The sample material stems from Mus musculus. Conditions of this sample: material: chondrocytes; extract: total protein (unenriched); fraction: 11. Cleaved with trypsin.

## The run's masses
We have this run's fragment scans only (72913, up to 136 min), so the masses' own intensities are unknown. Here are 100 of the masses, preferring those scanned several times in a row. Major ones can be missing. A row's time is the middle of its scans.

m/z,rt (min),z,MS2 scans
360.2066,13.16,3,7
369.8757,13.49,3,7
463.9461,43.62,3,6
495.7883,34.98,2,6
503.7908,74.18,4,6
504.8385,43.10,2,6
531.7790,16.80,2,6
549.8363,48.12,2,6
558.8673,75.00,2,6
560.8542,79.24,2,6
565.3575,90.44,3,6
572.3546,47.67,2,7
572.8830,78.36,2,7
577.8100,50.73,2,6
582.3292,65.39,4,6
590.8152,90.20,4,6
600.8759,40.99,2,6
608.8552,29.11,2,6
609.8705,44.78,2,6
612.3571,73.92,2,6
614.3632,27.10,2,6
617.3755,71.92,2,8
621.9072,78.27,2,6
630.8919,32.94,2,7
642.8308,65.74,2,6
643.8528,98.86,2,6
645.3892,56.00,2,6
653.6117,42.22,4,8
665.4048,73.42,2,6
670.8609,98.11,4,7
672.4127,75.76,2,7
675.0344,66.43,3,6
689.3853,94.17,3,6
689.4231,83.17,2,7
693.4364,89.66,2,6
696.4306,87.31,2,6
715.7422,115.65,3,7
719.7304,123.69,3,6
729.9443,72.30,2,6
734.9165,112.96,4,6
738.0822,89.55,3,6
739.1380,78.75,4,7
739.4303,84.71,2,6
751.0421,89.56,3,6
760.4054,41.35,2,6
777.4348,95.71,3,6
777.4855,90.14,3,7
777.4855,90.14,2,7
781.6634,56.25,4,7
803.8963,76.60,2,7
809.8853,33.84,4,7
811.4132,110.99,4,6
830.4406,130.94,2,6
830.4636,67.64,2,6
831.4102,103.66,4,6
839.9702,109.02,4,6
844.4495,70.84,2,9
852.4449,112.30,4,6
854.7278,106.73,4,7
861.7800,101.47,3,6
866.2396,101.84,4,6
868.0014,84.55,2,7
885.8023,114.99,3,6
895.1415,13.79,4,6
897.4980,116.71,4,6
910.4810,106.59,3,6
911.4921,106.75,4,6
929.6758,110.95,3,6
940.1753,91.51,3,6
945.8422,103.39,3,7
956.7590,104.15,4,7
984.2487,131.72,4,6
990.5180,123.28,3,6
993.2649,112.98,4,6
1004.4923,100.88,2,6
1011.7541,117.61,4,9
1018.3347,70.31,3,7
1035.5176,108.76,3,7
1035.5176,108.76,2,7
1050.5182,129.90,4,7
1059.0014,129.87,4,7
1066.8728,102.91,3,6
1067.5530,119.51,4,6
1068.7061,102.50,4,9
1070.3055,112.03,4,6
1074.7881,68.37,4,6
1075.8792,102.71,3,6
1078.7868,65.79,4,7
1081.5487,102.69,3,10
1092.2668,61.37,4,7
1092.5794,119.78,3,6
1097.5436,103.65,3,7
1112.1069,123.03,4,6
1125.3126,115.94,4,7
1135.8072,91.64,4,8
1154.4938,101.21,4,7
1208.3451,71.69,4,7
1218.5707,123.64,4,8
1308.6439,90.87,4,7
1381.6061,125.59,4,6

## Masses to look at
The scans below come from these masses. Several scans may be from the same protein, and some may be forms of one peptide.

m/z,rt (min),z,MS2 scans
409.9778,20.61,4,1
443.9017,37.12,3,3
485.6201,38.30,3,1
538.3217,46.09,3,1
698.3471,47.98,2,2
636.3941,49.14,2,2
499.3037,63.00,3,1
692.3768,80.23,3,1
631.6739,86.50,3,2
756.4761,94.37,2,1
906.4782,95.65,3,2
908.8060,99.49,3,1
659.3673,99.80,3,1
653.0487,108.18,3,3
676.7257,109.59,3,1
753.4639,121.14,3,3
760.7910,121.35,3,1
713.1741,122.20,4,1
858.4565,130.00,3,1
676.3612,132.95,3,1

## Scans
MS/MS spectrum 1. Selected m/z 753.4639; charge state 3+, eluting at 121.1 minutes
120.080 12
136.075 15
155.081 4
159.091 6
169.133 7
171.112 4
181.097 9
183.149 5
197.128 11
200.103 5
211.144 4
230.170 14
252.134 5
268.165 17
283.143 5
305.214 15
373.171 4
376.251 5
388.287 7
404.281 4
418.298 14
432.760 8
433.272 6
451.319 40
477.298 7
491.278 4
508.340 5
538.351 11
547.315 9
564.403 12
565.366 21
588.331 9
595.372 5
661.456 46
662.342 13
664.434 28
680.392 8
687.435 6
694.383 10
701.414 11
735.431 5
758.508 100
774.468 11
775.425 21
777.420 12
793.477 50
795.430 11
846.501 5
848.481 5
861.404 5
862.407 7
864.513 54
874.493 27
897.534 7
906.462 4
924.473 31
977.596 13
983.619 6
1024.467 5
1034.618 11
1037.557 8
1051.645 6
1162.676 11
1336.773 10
Likeliest peptide: [+304.2071]-LFVEALGQIGPAPPLK[+304.2071]
Posterior probability: 99%
Alternatives: nothing close
Marked peaks: 120.080 -> F immonium | 155.081 -> int GP | 171.112 -> int LG | 183.149 -> int PL-CO | 211.144 -> int PL | 268.165 -> int IGP | 305.214 -> intact tag | 418.298 -> b1 | 451.319 -> y1 | 564.403 -> y2 | 565.366 -> b2 | 661.456 -> y3 | 664.434 -> b3 | 758.508 -> y4 | 793.477 -> b4 | 846.501 -> b5-H2O | 864.513 -> b5 | 977.596 -> b6 | 983.619 -> y7 | 1034.618 -> b7 | 1162.676 -> b8

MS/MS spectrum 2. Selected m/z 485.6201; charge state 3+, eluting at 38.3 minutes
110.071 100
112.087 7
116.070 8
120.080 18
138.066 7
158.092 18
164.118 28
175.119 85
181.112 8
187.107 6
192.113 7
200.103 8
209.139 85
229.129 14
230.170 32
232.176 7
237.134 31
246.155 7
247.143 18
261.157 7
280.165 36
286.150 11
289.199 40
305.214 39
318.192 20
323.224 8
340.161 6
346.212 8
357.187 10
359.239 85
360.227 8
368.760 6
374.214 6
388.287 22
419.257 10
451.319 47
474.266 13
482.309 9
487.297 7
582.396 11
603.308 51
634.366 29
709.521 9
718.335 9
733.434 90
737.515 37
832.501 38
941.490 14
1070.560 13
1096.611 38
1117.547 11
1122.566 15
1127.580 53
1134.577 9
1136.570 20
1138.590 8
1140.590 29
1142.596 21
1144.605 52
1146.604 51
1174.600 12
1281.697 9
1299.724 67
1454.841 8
Likeliest peptide: [+304.2071]-K[+304.2071]DEDIAR
Posterior probability: 99%
Alternatives: nothing close
Marked peaks: 112.087 -> R-NH3 immonium | 158.092 -> y1-NH3 | 175.119 -> y1 | 229.129 -> y2-NH3 | 246.155 -> y2 | 305.214 -> intact tag | 359.239 -> y3 | 474.266 -> y4 | 603.308 -> y5 | 709.521 -> a1 | 718.335 -> y6 | 737.515 -> b1 | 1096.611 -> b4 | 1454.841 -> precursor

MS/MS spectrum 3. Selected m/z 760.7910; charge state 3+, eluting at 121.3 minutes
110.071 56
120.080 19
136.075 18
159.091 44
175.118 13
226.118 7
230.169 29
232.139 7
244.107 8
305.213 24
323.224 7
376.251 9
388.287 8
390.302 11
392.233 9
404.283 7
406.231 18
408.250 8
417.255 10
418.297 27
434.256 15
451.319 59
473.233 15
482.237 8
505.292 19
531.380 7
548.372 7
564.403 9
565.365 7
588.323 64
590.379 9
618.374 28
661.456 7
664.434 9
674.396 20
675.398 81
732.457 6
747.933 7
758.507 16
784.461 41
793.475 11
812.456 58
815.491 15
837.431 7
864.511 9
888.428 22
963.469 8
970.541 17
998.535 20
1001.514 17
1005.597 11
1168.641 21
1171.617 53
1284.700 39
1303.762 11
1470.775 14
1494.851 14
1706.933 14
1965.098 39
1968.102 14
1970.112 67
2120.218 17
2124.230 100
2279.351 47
Likeliest peptide: no reliable match

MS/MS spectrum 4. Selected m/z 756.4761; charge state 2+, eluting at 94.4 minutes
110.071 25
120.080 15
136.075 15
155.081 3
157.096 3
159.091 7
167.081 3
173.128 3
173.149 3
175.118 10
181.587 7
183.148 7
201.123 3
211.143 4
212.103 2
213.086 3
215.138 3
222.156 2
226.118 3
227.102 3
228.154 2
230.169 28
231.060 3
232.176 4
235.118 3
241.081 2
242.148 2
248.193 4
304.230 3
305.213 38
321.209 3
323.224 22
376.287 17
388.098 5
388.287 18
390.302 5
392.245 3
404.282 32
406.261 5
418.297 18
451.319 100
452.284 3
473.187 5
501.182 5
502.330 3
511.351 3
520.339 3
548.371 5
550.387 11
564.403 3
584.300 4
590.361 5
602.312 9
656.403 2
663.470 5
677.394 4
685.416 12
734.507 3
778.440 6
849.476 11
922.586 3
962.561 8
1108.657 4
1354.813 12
Likeliest peptide: [+304.2071]-VWSTALVK[+304.2071]
Posterior probability: 99%
Alternatives: nothing close
Marked peaks: 159.091 -> W immonium | 305.213 -> intact tag | 376.287 -> a1 | 404.282 -> b1 | 451.319 -> y1 | 550.387 -> y2 | 590.361 -> b2 | 663.470 -> y3 | 677.394 -> b3 | 734.507 -> y4 | 778.440 -> b4 | 849.476 -> b5 | 922.586 -> y6 | 962.561 -> b6 | 1108.657 -> y7

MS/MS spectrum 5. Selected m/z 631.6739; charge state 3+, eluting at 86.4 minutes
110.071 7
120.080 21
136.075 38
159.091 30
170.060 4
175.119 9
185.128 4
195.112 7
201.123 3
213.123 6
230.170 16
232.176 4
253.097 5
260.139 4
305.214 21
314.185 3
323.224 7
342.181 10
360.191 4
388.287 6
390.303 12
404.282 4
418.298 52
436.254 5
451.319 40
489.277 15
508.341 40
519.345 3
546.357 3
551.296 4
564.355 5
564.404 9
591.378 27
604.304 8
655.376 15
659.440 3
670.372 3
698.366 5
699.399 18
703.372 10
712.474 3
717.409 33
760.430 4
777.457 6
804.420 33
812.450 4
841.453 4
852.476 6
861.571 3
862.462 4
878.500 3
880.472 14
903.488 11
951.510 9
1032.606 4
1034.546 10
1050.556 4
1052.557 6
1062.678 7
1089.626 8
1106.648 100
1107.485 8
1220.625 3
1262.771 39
Likeliest peptide: [+304.2071]-LPDSYATWM[+15.9949]GK[+304.2071]
Posterior probability: 99%
Alternatives: nothing close
Marked peaks: 136.075 -> Y immonium | 159.091 -> W immonium | 305.214 -> intact tag | 390.303 -> a1 | 418.298 -> b1 | 451.319 -> y1 | 508.341 -> y2 | 591.378 -> y3-CH4SO | 655.376 -> y3 | 699.399 -> b4-H2O | 717.409 -> b4 | 777.457 -> y4-CH4SO | 841.453 -> y4 | 852.476 -> a5 | 862.462 -> b5-H2O | 878.500 -> y5-CH4SO | 880.472 -> b5 | 951.510 -> b6 | 1034.546 -> b7-H2O | 1052.557 -> b7 | 1220.625 -> b8-H2O

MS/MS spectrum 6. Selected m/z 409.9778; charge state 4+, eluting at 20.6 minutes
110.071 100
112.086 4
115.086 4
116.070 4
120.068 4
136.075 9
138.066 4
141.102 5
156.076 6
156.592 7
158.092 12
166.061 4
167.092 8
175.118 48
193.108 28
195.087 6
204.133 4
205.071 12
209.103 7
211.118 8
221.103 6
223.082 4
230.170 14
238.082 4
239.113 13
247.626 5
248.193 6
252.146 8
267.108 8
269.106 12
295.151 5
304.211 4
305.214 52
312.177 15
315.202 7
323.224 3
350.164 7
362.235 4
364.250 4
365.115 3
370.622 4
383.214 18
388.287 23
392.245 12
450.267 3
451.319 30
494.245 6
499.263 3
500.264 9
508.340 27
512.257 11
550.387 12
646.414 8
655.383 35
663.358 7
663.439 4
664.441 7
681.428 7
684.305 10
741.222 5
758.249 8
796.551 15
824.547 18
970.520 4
Likeliest peptide: [+304.2071]-SK[+304.2071]EGDEAHR
Posterior probability: 99%
Alternatives: nothing close
Marked peaks: 110.071 -> H immonium | 112.086 -> R-NH3 immonium | 156.592 -> y2²⁺ | 158.092 -> y1-NH3 | 175.118 -> y1 | 247.626 -> y4-H2O²⁺ | 295.151 -> y2-NH3 | 305.214 -> intact tag | 312.177 -> y2 | 364.250 -> a1 | 383.214 -> y3 | 392.245 -> b1 | 494.245 -> y4-H2O | 512.257 -> y4 | 663.358 -> b7²⁺ | 684.305 -> y6 | 796.551 -> a2 | 824.547 -> b2

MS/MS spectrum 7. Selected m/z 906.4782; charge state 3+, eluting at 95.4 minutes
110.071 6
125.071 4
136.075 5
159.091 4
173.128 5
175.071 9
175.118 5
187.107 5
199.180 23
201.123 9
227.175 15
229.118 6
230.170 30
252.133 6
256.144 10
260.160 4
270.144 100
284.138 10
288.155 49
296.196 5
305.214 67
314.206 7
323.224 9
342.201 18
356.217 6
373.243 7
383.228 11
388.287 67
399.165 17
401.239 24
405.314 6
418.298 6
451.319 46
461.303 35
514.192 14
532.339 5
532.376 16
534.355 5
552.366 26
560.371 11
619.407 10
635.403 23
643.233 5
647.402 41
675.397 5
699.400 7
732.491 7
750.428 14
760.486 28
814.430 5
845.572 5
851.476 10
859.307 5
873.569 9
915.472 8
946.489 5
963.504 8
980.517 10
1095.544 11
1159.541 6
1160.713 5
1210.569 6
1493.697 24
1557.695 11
Likeliest peptide: SSILLDVK[+304.2071]PWDDETDM[+15.9949]TK[+304.2071]
Posterior probability: 99%
Alternatives: nothing close
Marked peaks: 159.091 -> W immonium | 175.071 -> b2 | 260.160 -> a3 | 270.144 -> b3-H2O | 288.155 -> b3 | 296.196 -> int SIL-H2O | 305.214 -> intact tag | 314.206 -> int SIL | 342.201 -> int LLD | 373.243 -> a4 | 383.228 -> b4-H2O | 399.165 -> int PWD | 401.239 -> b4 | 451.319 -> y1 | 514.192 -> int PWDD | 534.355 -> y2-H2O | 552.366 -> y2 | 635.403 -> y3-CH4SO | 643.233 -> int PWDDE | 647.402 -> int DVK[+304.2071] | 699.400 -> y3 | 750.428 -> y4-CH4SO | 760.486 -> int LDVK[+304.2071] | 814.430 -> y4 | 851.476 -> y5-CH4SO | 915.472 -> y5 | 980.517 -> y6-CH4SO | 1095.544 -> y7-CH4SO | 1159.541 -> y7 | 1160.713 -> b8 | 1210.569 -> y8-CH4SO | 1493.697 -> y10-CH4SO | 1557.695 -> y10

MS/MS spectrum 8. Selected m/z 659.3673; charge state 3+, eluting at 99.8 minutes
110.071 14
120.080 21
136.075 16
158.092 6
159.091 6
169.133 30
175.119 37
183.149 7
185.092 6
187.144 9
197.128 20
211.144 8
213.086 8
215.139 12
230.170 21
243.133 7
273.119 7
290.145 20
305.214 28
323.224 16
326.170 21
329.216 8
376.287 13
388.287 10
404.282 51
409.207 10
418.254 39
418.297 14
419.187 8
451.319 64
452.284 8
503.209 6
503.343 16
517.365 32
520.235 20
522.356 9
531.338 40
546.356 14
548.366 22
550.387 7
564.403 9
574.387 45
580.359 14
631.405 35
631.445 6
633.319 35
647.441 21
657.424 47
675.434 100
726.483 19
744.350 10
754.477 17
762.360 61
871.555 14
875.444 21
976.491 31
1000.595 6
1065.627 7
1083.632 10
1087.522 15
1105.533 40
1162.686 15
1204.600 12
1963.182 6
Likeliest peptide: [+304.2071]-VLGTPVETIELTEDR
Posterior probability: 99%
Alternatives: nothing close
Marked peaks: 158.092 -> y1-NH3 | 169.133 -> int PV-CO | 175.119 -> y1 | 187.144 -> int TI-CO | 197.128 -> int PV | 215.139 -> int TI | 243.133 -> int IE | 273.119 -> y2-NH3 | 290.145 -> y2 | 305.214 -> intact tag | 326.170 -> int PVE | 376.287 -> a1 | 404.282 -> b1 | 419.187 -> y3 | 503.209 -> y4-NH3 | 517.365 -> b2 | 520.235 -> y4 | 574.387 -> b3 | 633.319 -> y5 | 647.441 -> a4 | 657.424 -> b4-H2O | 675.434 -> b4 | 744.350 -> y6-H2O | 754.477 -> b5-H2O | 762.360 -> y6 | 871.555 -> b6 | 875.444 -> y7 | 976.491 -> y8 | 1000.595 -> b7 | 1083.632 -> b8-H2O | 1087.522 -> y9-H2O | 1105.533 -> y9 | 1204.600 -> y10

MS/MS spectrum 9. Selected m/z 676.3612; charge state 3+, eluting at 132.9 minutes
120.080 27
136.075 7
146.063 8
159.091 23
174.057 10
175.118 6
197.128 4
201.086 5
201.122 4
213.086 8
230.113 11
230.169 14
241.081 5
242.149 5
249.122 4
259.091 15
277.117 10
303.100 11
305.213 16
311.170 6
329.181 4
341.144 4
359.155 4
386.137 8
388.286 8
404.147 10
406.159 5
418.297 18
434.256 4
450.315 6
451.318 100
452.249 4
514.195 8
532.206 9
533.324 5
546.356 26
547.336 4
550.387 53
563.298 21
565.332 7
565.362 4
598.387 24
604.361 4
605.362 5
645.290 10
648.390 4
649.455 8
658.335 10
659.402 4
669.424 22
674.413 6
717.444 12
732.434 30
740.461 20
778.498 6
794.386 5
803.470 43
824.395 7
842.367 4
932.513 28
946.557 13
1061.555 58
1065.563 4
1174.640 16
Likeliest peptide: [+42.0106]-METQLQSIFEEVVK[+304.2071]
Posterior probability: 99%
Alternatives: nothing close
Marked peaks: 120.080 -> F immonium | 146.063 -> a1 | 174.057 -> b1 | 303.100 -> b2 | 305.213 -> intact tag | 311.170 -> int LQS-H2O | 329.181 -> int LQS | 341.144 -> int ETQ-H2O | 359.155 -> int ETQ | 386.137 -> b3-H2O | 404.147 -> b3 | 406.159 -> int FEE | 451.318 -> y1 | 514.195 -> b4-H2O | 532.206 -> b4 | 550.387 -> y2 | 645.290 -> b5 | 649.455 -> y3 | 778.498 -> y4 | 842.367 -> b7-H2O

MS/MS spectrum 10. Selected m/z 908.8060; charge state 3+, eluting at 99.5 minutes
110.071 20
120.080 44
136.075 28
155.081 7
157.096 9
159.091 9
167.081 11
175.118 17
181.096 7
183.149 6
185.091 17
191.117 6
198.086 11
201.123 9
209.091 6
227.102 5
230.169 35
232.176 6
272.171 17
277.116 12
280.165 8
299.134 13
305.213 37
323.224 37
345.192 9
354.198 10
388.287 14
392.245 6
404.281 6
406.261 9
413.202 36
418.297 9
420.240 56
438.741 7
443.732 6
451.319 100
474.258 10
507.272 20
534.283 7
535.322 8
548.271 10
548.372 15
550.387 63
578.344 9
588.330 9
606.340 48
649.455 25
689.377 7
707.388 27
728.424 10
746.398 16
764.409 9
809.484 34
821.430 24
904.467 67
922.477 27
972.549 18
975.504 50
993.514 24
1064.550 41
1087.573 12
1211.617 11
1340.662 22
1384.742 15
Likeliest peptide: [+304.2071]-N[+0.9840]SVTGGTAAFEPSLDYC[+57.0215]VVK[+304.2071]
Posterior probability: 99%
Alternatives: nothing close
Marked peaks: 120.080 -> F immonium | 136.075 -> Y immonium | 157.096 -> int PS-CO | 167.081 -> int PS-H2O | 185.091 -> int PS | 201.123 -> int VT | 209.091 -> int EP-H2O | 227.102 -> int EP | 277.116 -> int FE | 305.213 -> intact tag | 392.245 -> a1 | 413.202 -> int PSLD | 420.240 -> b1 | 451.319 -> y1 | 507.272 -> b2 | 550.387 -> y2 | 578.344 -> a3 | 588.330 -> b3-H2O | 606.340 -> b3 | 649.455 -> y3 | 689.377 -> b4-H2O | 707.388 -> b4 | 746.398 -> b5-H2O | 764.409 -> b5 | 809.484 -> y4 | 821.430 -> b6 | 904.467 -> b7-H2O | 922.477 -> b7 | 972.549 -> y5 | 975.504 -> b8-H2O | 993.514 -> b8 | 1064.550 -> b9 | 1087.573 -> y6 | 1211.617 -> b10 | 1340.662 -> b11 | 1384.742 -> y9

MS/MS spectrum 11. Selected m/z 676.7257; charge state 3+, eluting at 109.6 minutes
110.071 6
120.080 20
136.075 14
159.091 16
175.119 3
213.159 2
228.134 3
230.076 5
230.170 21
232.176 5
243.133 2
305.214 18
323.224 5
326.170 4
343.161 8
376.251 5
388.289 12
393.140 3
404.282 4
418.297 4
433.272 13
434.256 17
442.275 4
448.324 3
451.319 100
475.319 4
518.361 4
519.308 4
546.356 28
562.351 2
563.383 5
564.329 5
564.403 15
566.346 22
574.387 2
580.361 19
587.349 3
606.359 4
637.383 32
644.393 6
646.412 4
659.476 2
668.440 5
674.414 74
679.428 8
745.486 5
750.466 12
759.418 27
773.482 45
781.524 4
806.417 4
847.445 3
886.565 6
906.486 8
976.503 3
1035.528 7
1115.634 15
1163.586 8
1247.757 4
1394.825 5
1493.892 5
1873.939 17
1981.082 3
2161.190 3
Likeliest peptide: [+304.2071]-AGLQVLNDYLADK[+304.2071]
Posterior probability: 99%
Alternatives: nothing close
Marked peaks: 136.075 -> Y immonium | 213.159 -> int VL | 228.134 -> int QV | 230.076 -> int ND | 305.214 -> intact tag | 343.161 -> int LND | 376.251 -> b1 | 393.140 -> int NDY | 433.272 -> b2 | 451.319 -> y1 | 518.361 -> a3 | 546.356 -> b3 | 566.346 -> y2 | 637.383 -> y3 | 674.414 -> b4 | 745.486 -> a5 | 750.466 -> y4 | 773.482 -> b5 | 886.565 -> b6 | 1115.634 -> b8

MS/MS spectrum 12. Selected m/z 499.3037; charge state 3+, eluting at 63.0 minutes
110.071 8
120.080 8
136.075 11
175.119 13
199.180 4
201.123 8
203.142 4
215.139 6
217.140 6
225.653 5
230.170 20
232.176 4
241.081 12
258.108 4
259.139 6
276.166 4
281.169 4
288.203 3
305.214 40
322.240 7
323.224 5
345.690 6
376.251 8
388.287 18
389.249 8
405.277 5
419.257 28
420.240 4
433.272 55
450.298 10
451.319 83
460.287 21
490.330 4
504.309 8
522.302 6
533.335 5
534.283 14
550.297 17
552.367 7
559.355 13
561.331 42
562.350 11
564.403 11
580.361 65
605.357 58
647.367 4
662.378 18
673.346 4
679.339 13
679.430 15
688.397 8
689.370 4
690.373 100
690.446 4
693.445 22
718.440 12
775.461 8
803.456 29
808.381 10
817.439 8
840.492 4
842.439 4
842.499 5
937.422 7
Likeliest peptide: [+304.2071]-QQELIEK[+304.2071]
Posterior probability: 90%
Alternatives: nothing close
Marked peaks: 258.108 -> int QE | 305.214 -> intact tag | 405.277 -> a1 | 433.272 -> b1 | 451.319 -> y1 | 533.335 -> a2 | 561.331 -> b2 | 562.350 -> y2-H2O | 580.361 -> y2 | 662.378 -> a3 | 673.346 -> b3-NH3 | 690.373 -> b3 | 693.445 -> y3 | 775.461 -> a4 | 803.456 -> b4

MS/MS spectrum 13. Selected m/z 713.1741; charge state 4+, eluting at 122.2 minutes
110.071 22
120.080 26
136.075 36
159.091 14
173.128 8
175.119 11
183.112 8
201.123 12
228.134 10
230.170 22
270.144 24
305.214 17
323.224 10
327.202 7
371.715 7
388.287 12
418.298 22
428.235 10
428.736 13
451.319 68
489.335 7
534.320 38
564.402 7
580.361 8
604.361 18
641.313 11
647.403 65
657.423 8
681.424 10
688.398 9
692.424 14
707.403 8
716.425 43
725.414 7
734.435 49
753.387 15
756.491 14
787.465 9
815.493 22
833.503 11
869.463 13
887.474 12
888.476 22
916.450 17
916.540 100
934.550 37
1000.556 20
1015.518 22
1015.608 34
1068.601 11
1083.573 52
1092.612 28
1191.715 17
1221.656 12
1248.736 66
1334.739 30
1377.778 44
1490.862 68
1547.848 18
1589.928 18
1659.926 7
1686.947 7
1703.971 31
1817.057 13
Likeliest peptide: [+304.2071]-ASAISVTVLNVIEGPVFRPGSK[+304.2071]
Posterior probability: 99%
Alternatives: nothing close
Marked peaks: 120.080 -> F immonium | 173.128 -> int IS-CO | 183.112 -> int IS-H2O | 201.123 -> int IS | 228.134 -> int LN | 305.214 -> intact tag | 327.202 -> int VLN | 451.319 -> y1 | 534.320 -> b3 | 647.403 -> b4 | 692.424 -> y4 | 716.425 -> b5-H2O | 734.435 -> b5 | 815.493 -> b6-H2O | 833.503 -> b6 | 916.540 -> b7-H2O | 934.550 -> b7 | 1015.608 -> b8-H2O | 1191.715 -> y8 | 1248.736 -> y9 | 1377.778 -> y10 | 1490.862 -> y11 | 1589.928 -> y12 | 1686.947 -> y13-NH3 | 1703.971 -> y13 | 1817.057 -> y14

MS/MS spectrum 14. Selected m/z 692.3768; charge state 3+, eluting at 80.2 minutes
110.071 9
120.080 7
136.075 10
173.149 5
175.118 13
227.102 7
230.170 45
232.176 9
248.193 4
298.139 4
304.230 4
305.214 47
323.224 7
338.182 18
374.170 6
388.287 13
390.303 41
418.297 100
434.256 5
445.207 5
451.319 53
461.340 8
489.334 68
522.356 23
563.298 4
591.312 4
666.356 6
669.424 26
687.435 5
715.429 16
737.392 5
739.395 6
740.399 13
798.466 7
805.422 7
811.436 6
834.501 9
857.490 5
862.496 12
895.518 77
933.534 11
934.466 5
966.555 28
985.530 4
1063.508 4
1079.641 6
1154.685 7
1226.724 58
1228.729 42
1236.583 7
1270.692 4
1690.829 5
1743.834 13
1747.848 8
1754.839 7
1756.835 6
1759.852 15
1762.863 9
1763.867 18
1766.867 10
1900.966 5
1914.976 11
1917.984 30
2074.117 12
Likeliest peptide: [+304.2071]-EEELEELK[+304.2071]EYR
Posterior probability: 90%
Alternatives: nothing close
Marked peaks: 136.075 -> Y immonium | 175.118 -> y1 | 305.214 -> intact tag | 338.182 -> y2 | 434.256 -> b1 | 563.298 -> b2 | 805.422 -> b4 | 934.466 -> b5 | 1063.508 -> b6 | 1270.692 -> y7
Another precursor seems to contribute: [+304.2071]-LAPEFAK[+304.2071] [z=2] - 451.319 -> y1 | 489.334 -> b2 | 522.356 -> y2 | 669.424 -> y3 | 715.429 -> b4 | 798.466 -> y4 | 862.496 -> b5 | 895.518 -> y5 | 933.534 -> b6 | 966.555 -> y6

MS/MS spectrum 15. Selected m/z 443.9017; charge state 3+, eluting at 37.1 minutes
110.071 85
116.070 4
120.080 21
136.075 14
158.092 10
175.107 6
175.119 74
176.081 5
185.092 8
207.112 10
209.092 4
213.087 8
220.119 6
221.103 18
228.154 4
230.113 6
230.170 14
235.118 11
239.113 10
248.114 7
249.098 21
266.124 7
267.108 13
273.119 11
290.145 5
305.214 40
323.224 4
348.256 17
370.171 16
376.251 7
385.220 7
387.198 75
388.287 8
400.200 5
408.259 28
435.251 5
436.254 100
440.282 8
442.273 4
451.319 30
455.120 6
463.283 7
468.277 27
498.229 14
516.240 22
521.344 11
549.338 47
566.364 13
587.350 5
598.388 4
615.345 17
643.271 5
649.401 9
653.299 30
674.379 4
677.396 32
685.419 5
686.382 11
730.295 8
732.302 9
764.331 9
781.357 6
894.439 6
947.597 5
Likeliest peptide: [+304.2071]-MLQHEPDR
Posterior probability: 99%
Alternatives: nothing close
Marked peaks: 110.071 -> H immonium | 158.092 -> y1-NH3 | 175.119 -> y1 | 185.092 -> int PD-CO | 213.087 -> int PD | 239.113 -> int HE-CO | 249.098 -> int HE-H2O | 266.124 -> int QH | 267.108 -> int HE | 273.119 -> y2-NH3 | 290.145 -> y2 | 305.214 -> intact tag | 370.171 -> y3-NH3 | 387.198 -> y3 | 408.259 -> a1 | 436.254 -> b1 | 498.229 -> y4-H2O | 516.240 -> y4 | 521.344 -> a2 | 549.338 -> b2 | 649.401 -> a3 | 653.299 -> y5 | 677.396 -> b3 | 764.331 -> y6-NH3 | 781.357 -> y6 | 894.439 -> y7

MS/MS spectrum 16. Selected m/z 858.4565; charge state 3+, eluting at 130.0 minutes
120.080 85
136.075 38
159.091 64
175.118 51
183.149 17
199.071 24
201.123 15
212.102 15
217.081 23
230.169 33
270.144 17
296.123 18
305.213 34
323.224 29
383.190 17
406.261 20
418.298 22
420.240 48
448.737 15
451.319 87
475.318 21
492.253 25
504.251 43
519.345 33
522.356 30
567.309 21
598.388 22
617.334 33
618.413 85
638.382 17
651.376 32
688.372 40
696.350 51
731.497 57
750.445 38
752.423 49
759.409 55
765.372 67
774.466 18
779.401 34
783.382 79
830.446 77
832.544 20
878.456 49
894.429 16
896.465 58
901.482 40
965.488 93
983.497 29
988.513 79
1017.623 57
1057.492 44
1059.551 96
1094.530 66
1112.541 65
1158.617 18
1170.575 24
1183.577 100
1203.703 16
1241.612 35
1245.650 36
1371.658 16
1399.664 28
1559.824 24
Likeliest peptide: [+304.2071]-TLVLTGQWEALYDEVTQFR
Posterior probability: 99%
Alternatives: nothing close
Marked peaks: 120.080 -> F immonium | 136.075 -> Y immonium | 159.091 -> W immonium | 175.118 -> y1 | 305.213 -> intact tag | 406.261 -> b1 | 519.345 -> b2 | 618.413 -> b3 | 731.497 -> b4 | 779.401 -> y6 | 832.544 -> b5 | 894.429 -> y7 | 1017.623 -> b7 | 1057.492 -> y8 | 1170.575 -> y9 | 1203.703 -> b8 | 1241.612 -> y10

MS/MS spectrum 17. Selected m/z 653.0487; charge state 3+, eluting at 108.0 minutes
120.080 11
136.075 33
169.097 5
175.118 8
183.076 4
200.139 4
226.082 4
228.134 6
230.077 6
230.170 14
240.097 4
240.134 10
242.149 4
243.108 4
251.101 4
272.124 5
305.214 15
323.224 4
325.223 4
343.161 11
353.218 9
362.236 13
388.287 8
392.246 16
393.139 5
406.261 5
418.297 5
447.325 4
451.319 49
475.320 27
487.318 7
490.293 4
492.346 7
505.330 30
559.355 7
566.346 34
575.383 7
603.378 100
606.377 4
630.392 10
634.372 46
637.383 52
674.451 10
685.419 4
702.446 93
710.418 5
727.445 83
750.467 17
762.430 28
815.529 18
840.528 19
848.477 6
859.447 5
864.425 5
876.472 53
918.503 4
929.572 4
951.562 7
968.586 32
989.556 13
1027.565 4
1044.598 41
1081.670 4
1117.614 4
Relative to scan 11, this peptide measures about 71.03 Da lighter. Recurring here: scan 11's y1, y2, y3 and y4. Moved by the same mass: scan 11's b2 to 362.236 (b1 here), b3 to 475.320 (b2 here), b4 to 603.378 (b3 here), b5 to 702.446 (b4 here), b6 to 815.529 (b5 here).
Likeliest peptide: [+304.2071]-GLQVLNDYLADK[+304.2071]
Posterior probability: 99%
Alternatives: nothing close
Marked peaks: 136.075 -> Y immonium | 200.139 -> int QV-CO | 228.134 -> int QV | 230.077 -> int ND | 242.149 -> int LQ | 305.214 -> intact tag | 343.161 -> int LND | 362.236 -> b1 | 393.139 -> int NDY | 447.325 -> a2 | 451.319 -> y1 | 475.320 -> b2 | 566.346 -> y2 | 575.383 -> a3 | 603.378 -> b3 | 637.383 -> y3 | 674.451 -> a4 | 685.419 -> b4-NH3 | 702.446 -> b4 | 750.467 -> y4 | 815.529 -> b5 | 929.572 -> b6 | 1027.565 -> b7-NH3 | 1044.598 -> b7

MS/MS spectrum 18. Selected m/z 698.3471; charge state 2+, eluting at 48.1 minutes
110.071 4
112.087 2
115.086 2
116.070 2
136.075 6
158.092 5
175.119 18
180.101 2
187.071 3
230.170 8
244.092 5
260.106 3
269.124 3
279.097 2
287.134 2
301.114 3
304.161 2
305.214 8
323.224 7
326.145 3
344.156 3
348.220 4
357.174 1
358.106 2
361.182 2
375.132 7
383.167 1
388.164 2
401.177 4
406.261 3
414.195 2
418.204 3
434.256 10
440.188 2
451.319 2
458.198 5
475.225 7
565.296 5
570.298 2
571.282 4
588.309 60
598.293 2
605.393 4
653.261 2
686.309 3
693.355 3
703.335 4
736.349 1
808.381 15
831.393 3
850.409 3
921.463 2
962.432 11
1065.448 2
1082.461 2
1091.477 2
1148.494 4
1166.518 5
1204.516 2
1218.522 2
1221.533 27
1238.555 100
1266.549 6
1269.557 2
Likeliest peptide: [+304.2071]-EMQDLGGGER
Posterior probability: 99%
Alternatives: nothing close
Marked peaks: 112.087 -> R-NH3 immonium | 158.092 -> y1-NH3 | 175.119 -> y1 | 187.071 -> int GE | 244.092 -> int QD | 260.106 -> int MQ | 287.134 -> y2-NH3 | 301.114 -> int GGGE | 304.161 -> y2 | 305.214 -> intact tag | 344.156 -> y3-NH3 | 357.174 -> int QDL | 361.182 -> y3 | 375.132 -> int MQD | 401.177 -> y4-NH3 | 406.261 -> a1 | 414.195 -> int QDLG | 418.204 -> y4 | 434.256 -> b1 | 458.198 -> y5-NH3 | 475.225 -> y5 | 565.296 -> b2 | 570.298 -> y6-H2O | 571.282 -> y6-NH3 | 588.309 -> y6 | 686.309 -> y7-NH3 | 693.355 -> b3 | 703.335 -> y7 | 808.381 -> b4 | 831.393 -> y8 | 921.463 -> b5 | 962.432 -> y9

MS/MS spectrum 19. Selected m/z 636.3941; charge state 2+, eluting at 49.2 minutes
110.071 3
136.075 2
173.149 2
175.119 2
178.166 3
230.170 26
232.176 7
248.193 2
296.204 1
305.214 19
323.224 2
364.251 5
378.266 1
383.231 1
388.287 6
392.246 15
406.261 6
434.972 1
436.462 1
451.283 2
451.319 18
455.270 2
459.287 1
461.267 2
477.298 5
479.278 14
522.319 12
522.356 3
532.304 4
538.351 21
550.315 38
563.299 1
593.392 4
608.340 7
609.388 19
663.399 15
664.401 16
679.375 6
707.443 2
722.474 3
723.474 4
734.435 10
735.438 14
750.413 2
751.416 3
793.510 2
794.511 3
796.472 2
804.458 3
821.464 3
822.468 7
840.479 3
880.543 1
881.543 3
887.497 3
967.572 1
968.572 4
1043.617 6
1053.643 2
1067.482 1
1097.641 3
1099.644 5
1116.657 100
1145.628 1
Likeliest peptide: [+304.2071]-SSALASK[+304.2071]
Posterior probability: 99%
Alternatives: nothing close
Marked peaks: 305.214 -> intact tag | 364.251 -> a1 | 392.246 -> b1 | 451.283 -> a2 | 451.319 -> y1 | 461.267 -> b2-H2O | 479.278 -> b2 | 522.319 -> a3 | 532.304 -> b3-H2O | 538.351 -> y2 | 550.315 -> b3 | 609.388 -> y3 | 663.399 -> b4 | 722.474 -> y4 | 734.435 -> b5 | 793.510 -> y5 | 821.464 -> b6 | 880.543 -> y6
Another precursor seems to contribute: [+304.2071]-TAMAAAK[+304.2071] [z=2] - 477.298 -> b2 | 522.356 -> y2 | 593.392 -> y3 | 608.340 -> b3 | 679.375 -> b4 | 750.413 -> b5

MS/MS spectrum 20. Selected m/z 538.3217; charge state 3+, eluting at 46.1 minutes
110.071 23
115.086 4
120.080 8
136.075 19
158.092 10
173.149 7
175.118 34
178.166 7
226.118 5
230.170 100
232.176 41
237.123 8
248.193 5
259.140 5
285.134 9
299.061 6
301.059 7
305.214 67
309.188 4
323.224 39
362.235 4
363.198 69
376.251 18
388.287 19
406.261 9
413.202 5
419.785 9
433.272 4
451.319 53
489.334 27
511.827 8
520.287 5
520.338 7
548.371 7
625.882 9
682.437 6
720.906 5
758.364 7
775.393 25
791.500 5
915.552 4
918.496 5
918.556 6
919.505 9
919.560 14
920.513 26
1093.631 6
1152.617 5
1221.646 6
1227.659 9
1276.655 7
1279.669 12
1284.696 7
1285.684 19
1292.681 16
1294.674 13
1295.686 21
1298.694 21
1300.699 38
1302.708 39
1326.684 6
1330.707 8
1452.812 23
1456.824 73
Likeliest peptide: [+304.2071]-TK[+304.2071]PSLDSTR
Posterior probability: 99%
Alternatives: nothing close
Marked peaks: 158.092 -> y1-NH3 | 175.118 -> y1 | 259.140 -> y2-NH3 | 305.214 -> intact tag | 363.198 -> y3 | 406.261 -> b1 | 419.785 -> b2²⁺ | 511.827 -> b4²⁺ | 625.882 -> b6²⁺ | 758.364 -> y7-NH3 | 775.393 -> y7

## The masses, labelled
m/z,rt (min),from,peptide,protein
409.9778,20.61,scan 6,[+304.2071]-SK[+304.2071]EGDEAHR,Ccdc50
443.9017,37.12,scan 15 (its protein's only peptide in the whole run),[+304.2071]-MLQHEPDR,Pelo (rests on one peptide)
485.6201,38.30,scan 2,[+304.2071]-K[+304.2071]DEDIAR,Ccdc50
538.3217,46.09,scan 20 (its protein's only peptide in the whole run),[+304.2071]-TK[+304.2071]PSLDSTR,Agap1 (rests on one peptide)
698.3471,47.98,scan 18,[+304.2071]-EMQDLGGGER,"DSG1 of Homo sapiens (or a close relative), a contaminant"
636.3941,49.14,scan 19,[+304.2071]-SSALASK[+304.2071],Cad (or a close relative)
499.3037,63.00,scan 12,[+304.2071]-QQELIEK[+304.2071],Psme3ip1 (or a close relative)
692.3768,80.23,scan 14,[+304.2071]-EEELEELK[+304.2071]EYR,Psme3ip1
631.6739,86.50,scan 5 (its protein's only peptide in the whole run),[+304.2071]-LPDSYATWM[+15.9949]GK[+304.2071],Pepd (rests on one peptide)
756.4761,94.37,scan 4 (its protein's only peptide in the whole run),[+304.2071]-VWSTALVK[+304.2071],Cog1 (rests on one peptide)
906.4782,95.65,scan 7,SSILLDVK[+304.2071]PWDDETDM[+15.9949]TK[+304.2071],Eef1b
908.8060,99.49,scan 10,[+304.2071]-N[+0.9840]SVTGGTAAFEPSLDYC[+57.0215]VVK[+304.2071],Cad
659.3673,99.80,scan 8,[+304.2071]-VLGTPVETIELTEDR,Cad
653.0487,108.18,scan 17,[+304.2071]-GLQVLNDYLADK[+304.2071],Eef1b
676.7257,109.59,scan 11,[+304.2071]-AGLQVLNDYLADK[+304.2071],Eef1b
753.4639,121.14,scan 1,[+304.2071]-LFVEALGQIGPAPPLK[+304.2071],Cad
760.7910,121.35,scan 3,unlabelled,-
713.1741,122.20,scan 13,[+304.2071]-ASAISVTVLNVIEGPVFRPGSK[+304.2071],"DSG1 of Homo sapiens, a contaminant"
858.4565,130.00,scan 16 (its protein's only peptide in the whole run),[+304.2071]-TLVLTGQWEALYDEVTQFR,Dera (rests on one peptide)
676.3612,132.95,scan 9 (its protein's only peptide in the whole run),[+42.0106]-METQLQSIFEEVVK[+304.2071],Med23 (rests on one peptide)

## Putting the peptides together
- Scans 1, 8, 10 and 19: 4 peptides of Multifunctional protein CAD (Cad, B2RQC6). These scans cover residues 501-515, 690-696, 720-739 and 1435-1450 of its 2225 residues. 1 of the peptides could also come from a close relative.
- Scans 2 and 6: 2 peptides of Coiled-coil domain-containing protein 50 (Ccdc50, Q810U5). These scans cover residues 108-114 and 248-256 of its 305 residues.
- Scans 7, 11 and 17: 3 peptides of Elongation factor 1-beta (Eef1b, O70251). These scans cover residues 10-22 and 140-157 of its 225 residues.
- Scans 12 and 14: 2 peptides of PSME3-interacting protein (Psme3ip1, Q91WE2). These scans cover residues 96-102 and 106-116 of its 254 residues. 1 of the peptides could also come from a close relative.
- Scans 13 and 18: 2 peptides of Desmoglein-1 (DSG1, Q02413, Homo sapiens), a common contaminant. These scans cover residues 369-390 and 641-650 of its 1049 residues. 1 of the peptides could also come from a close relative.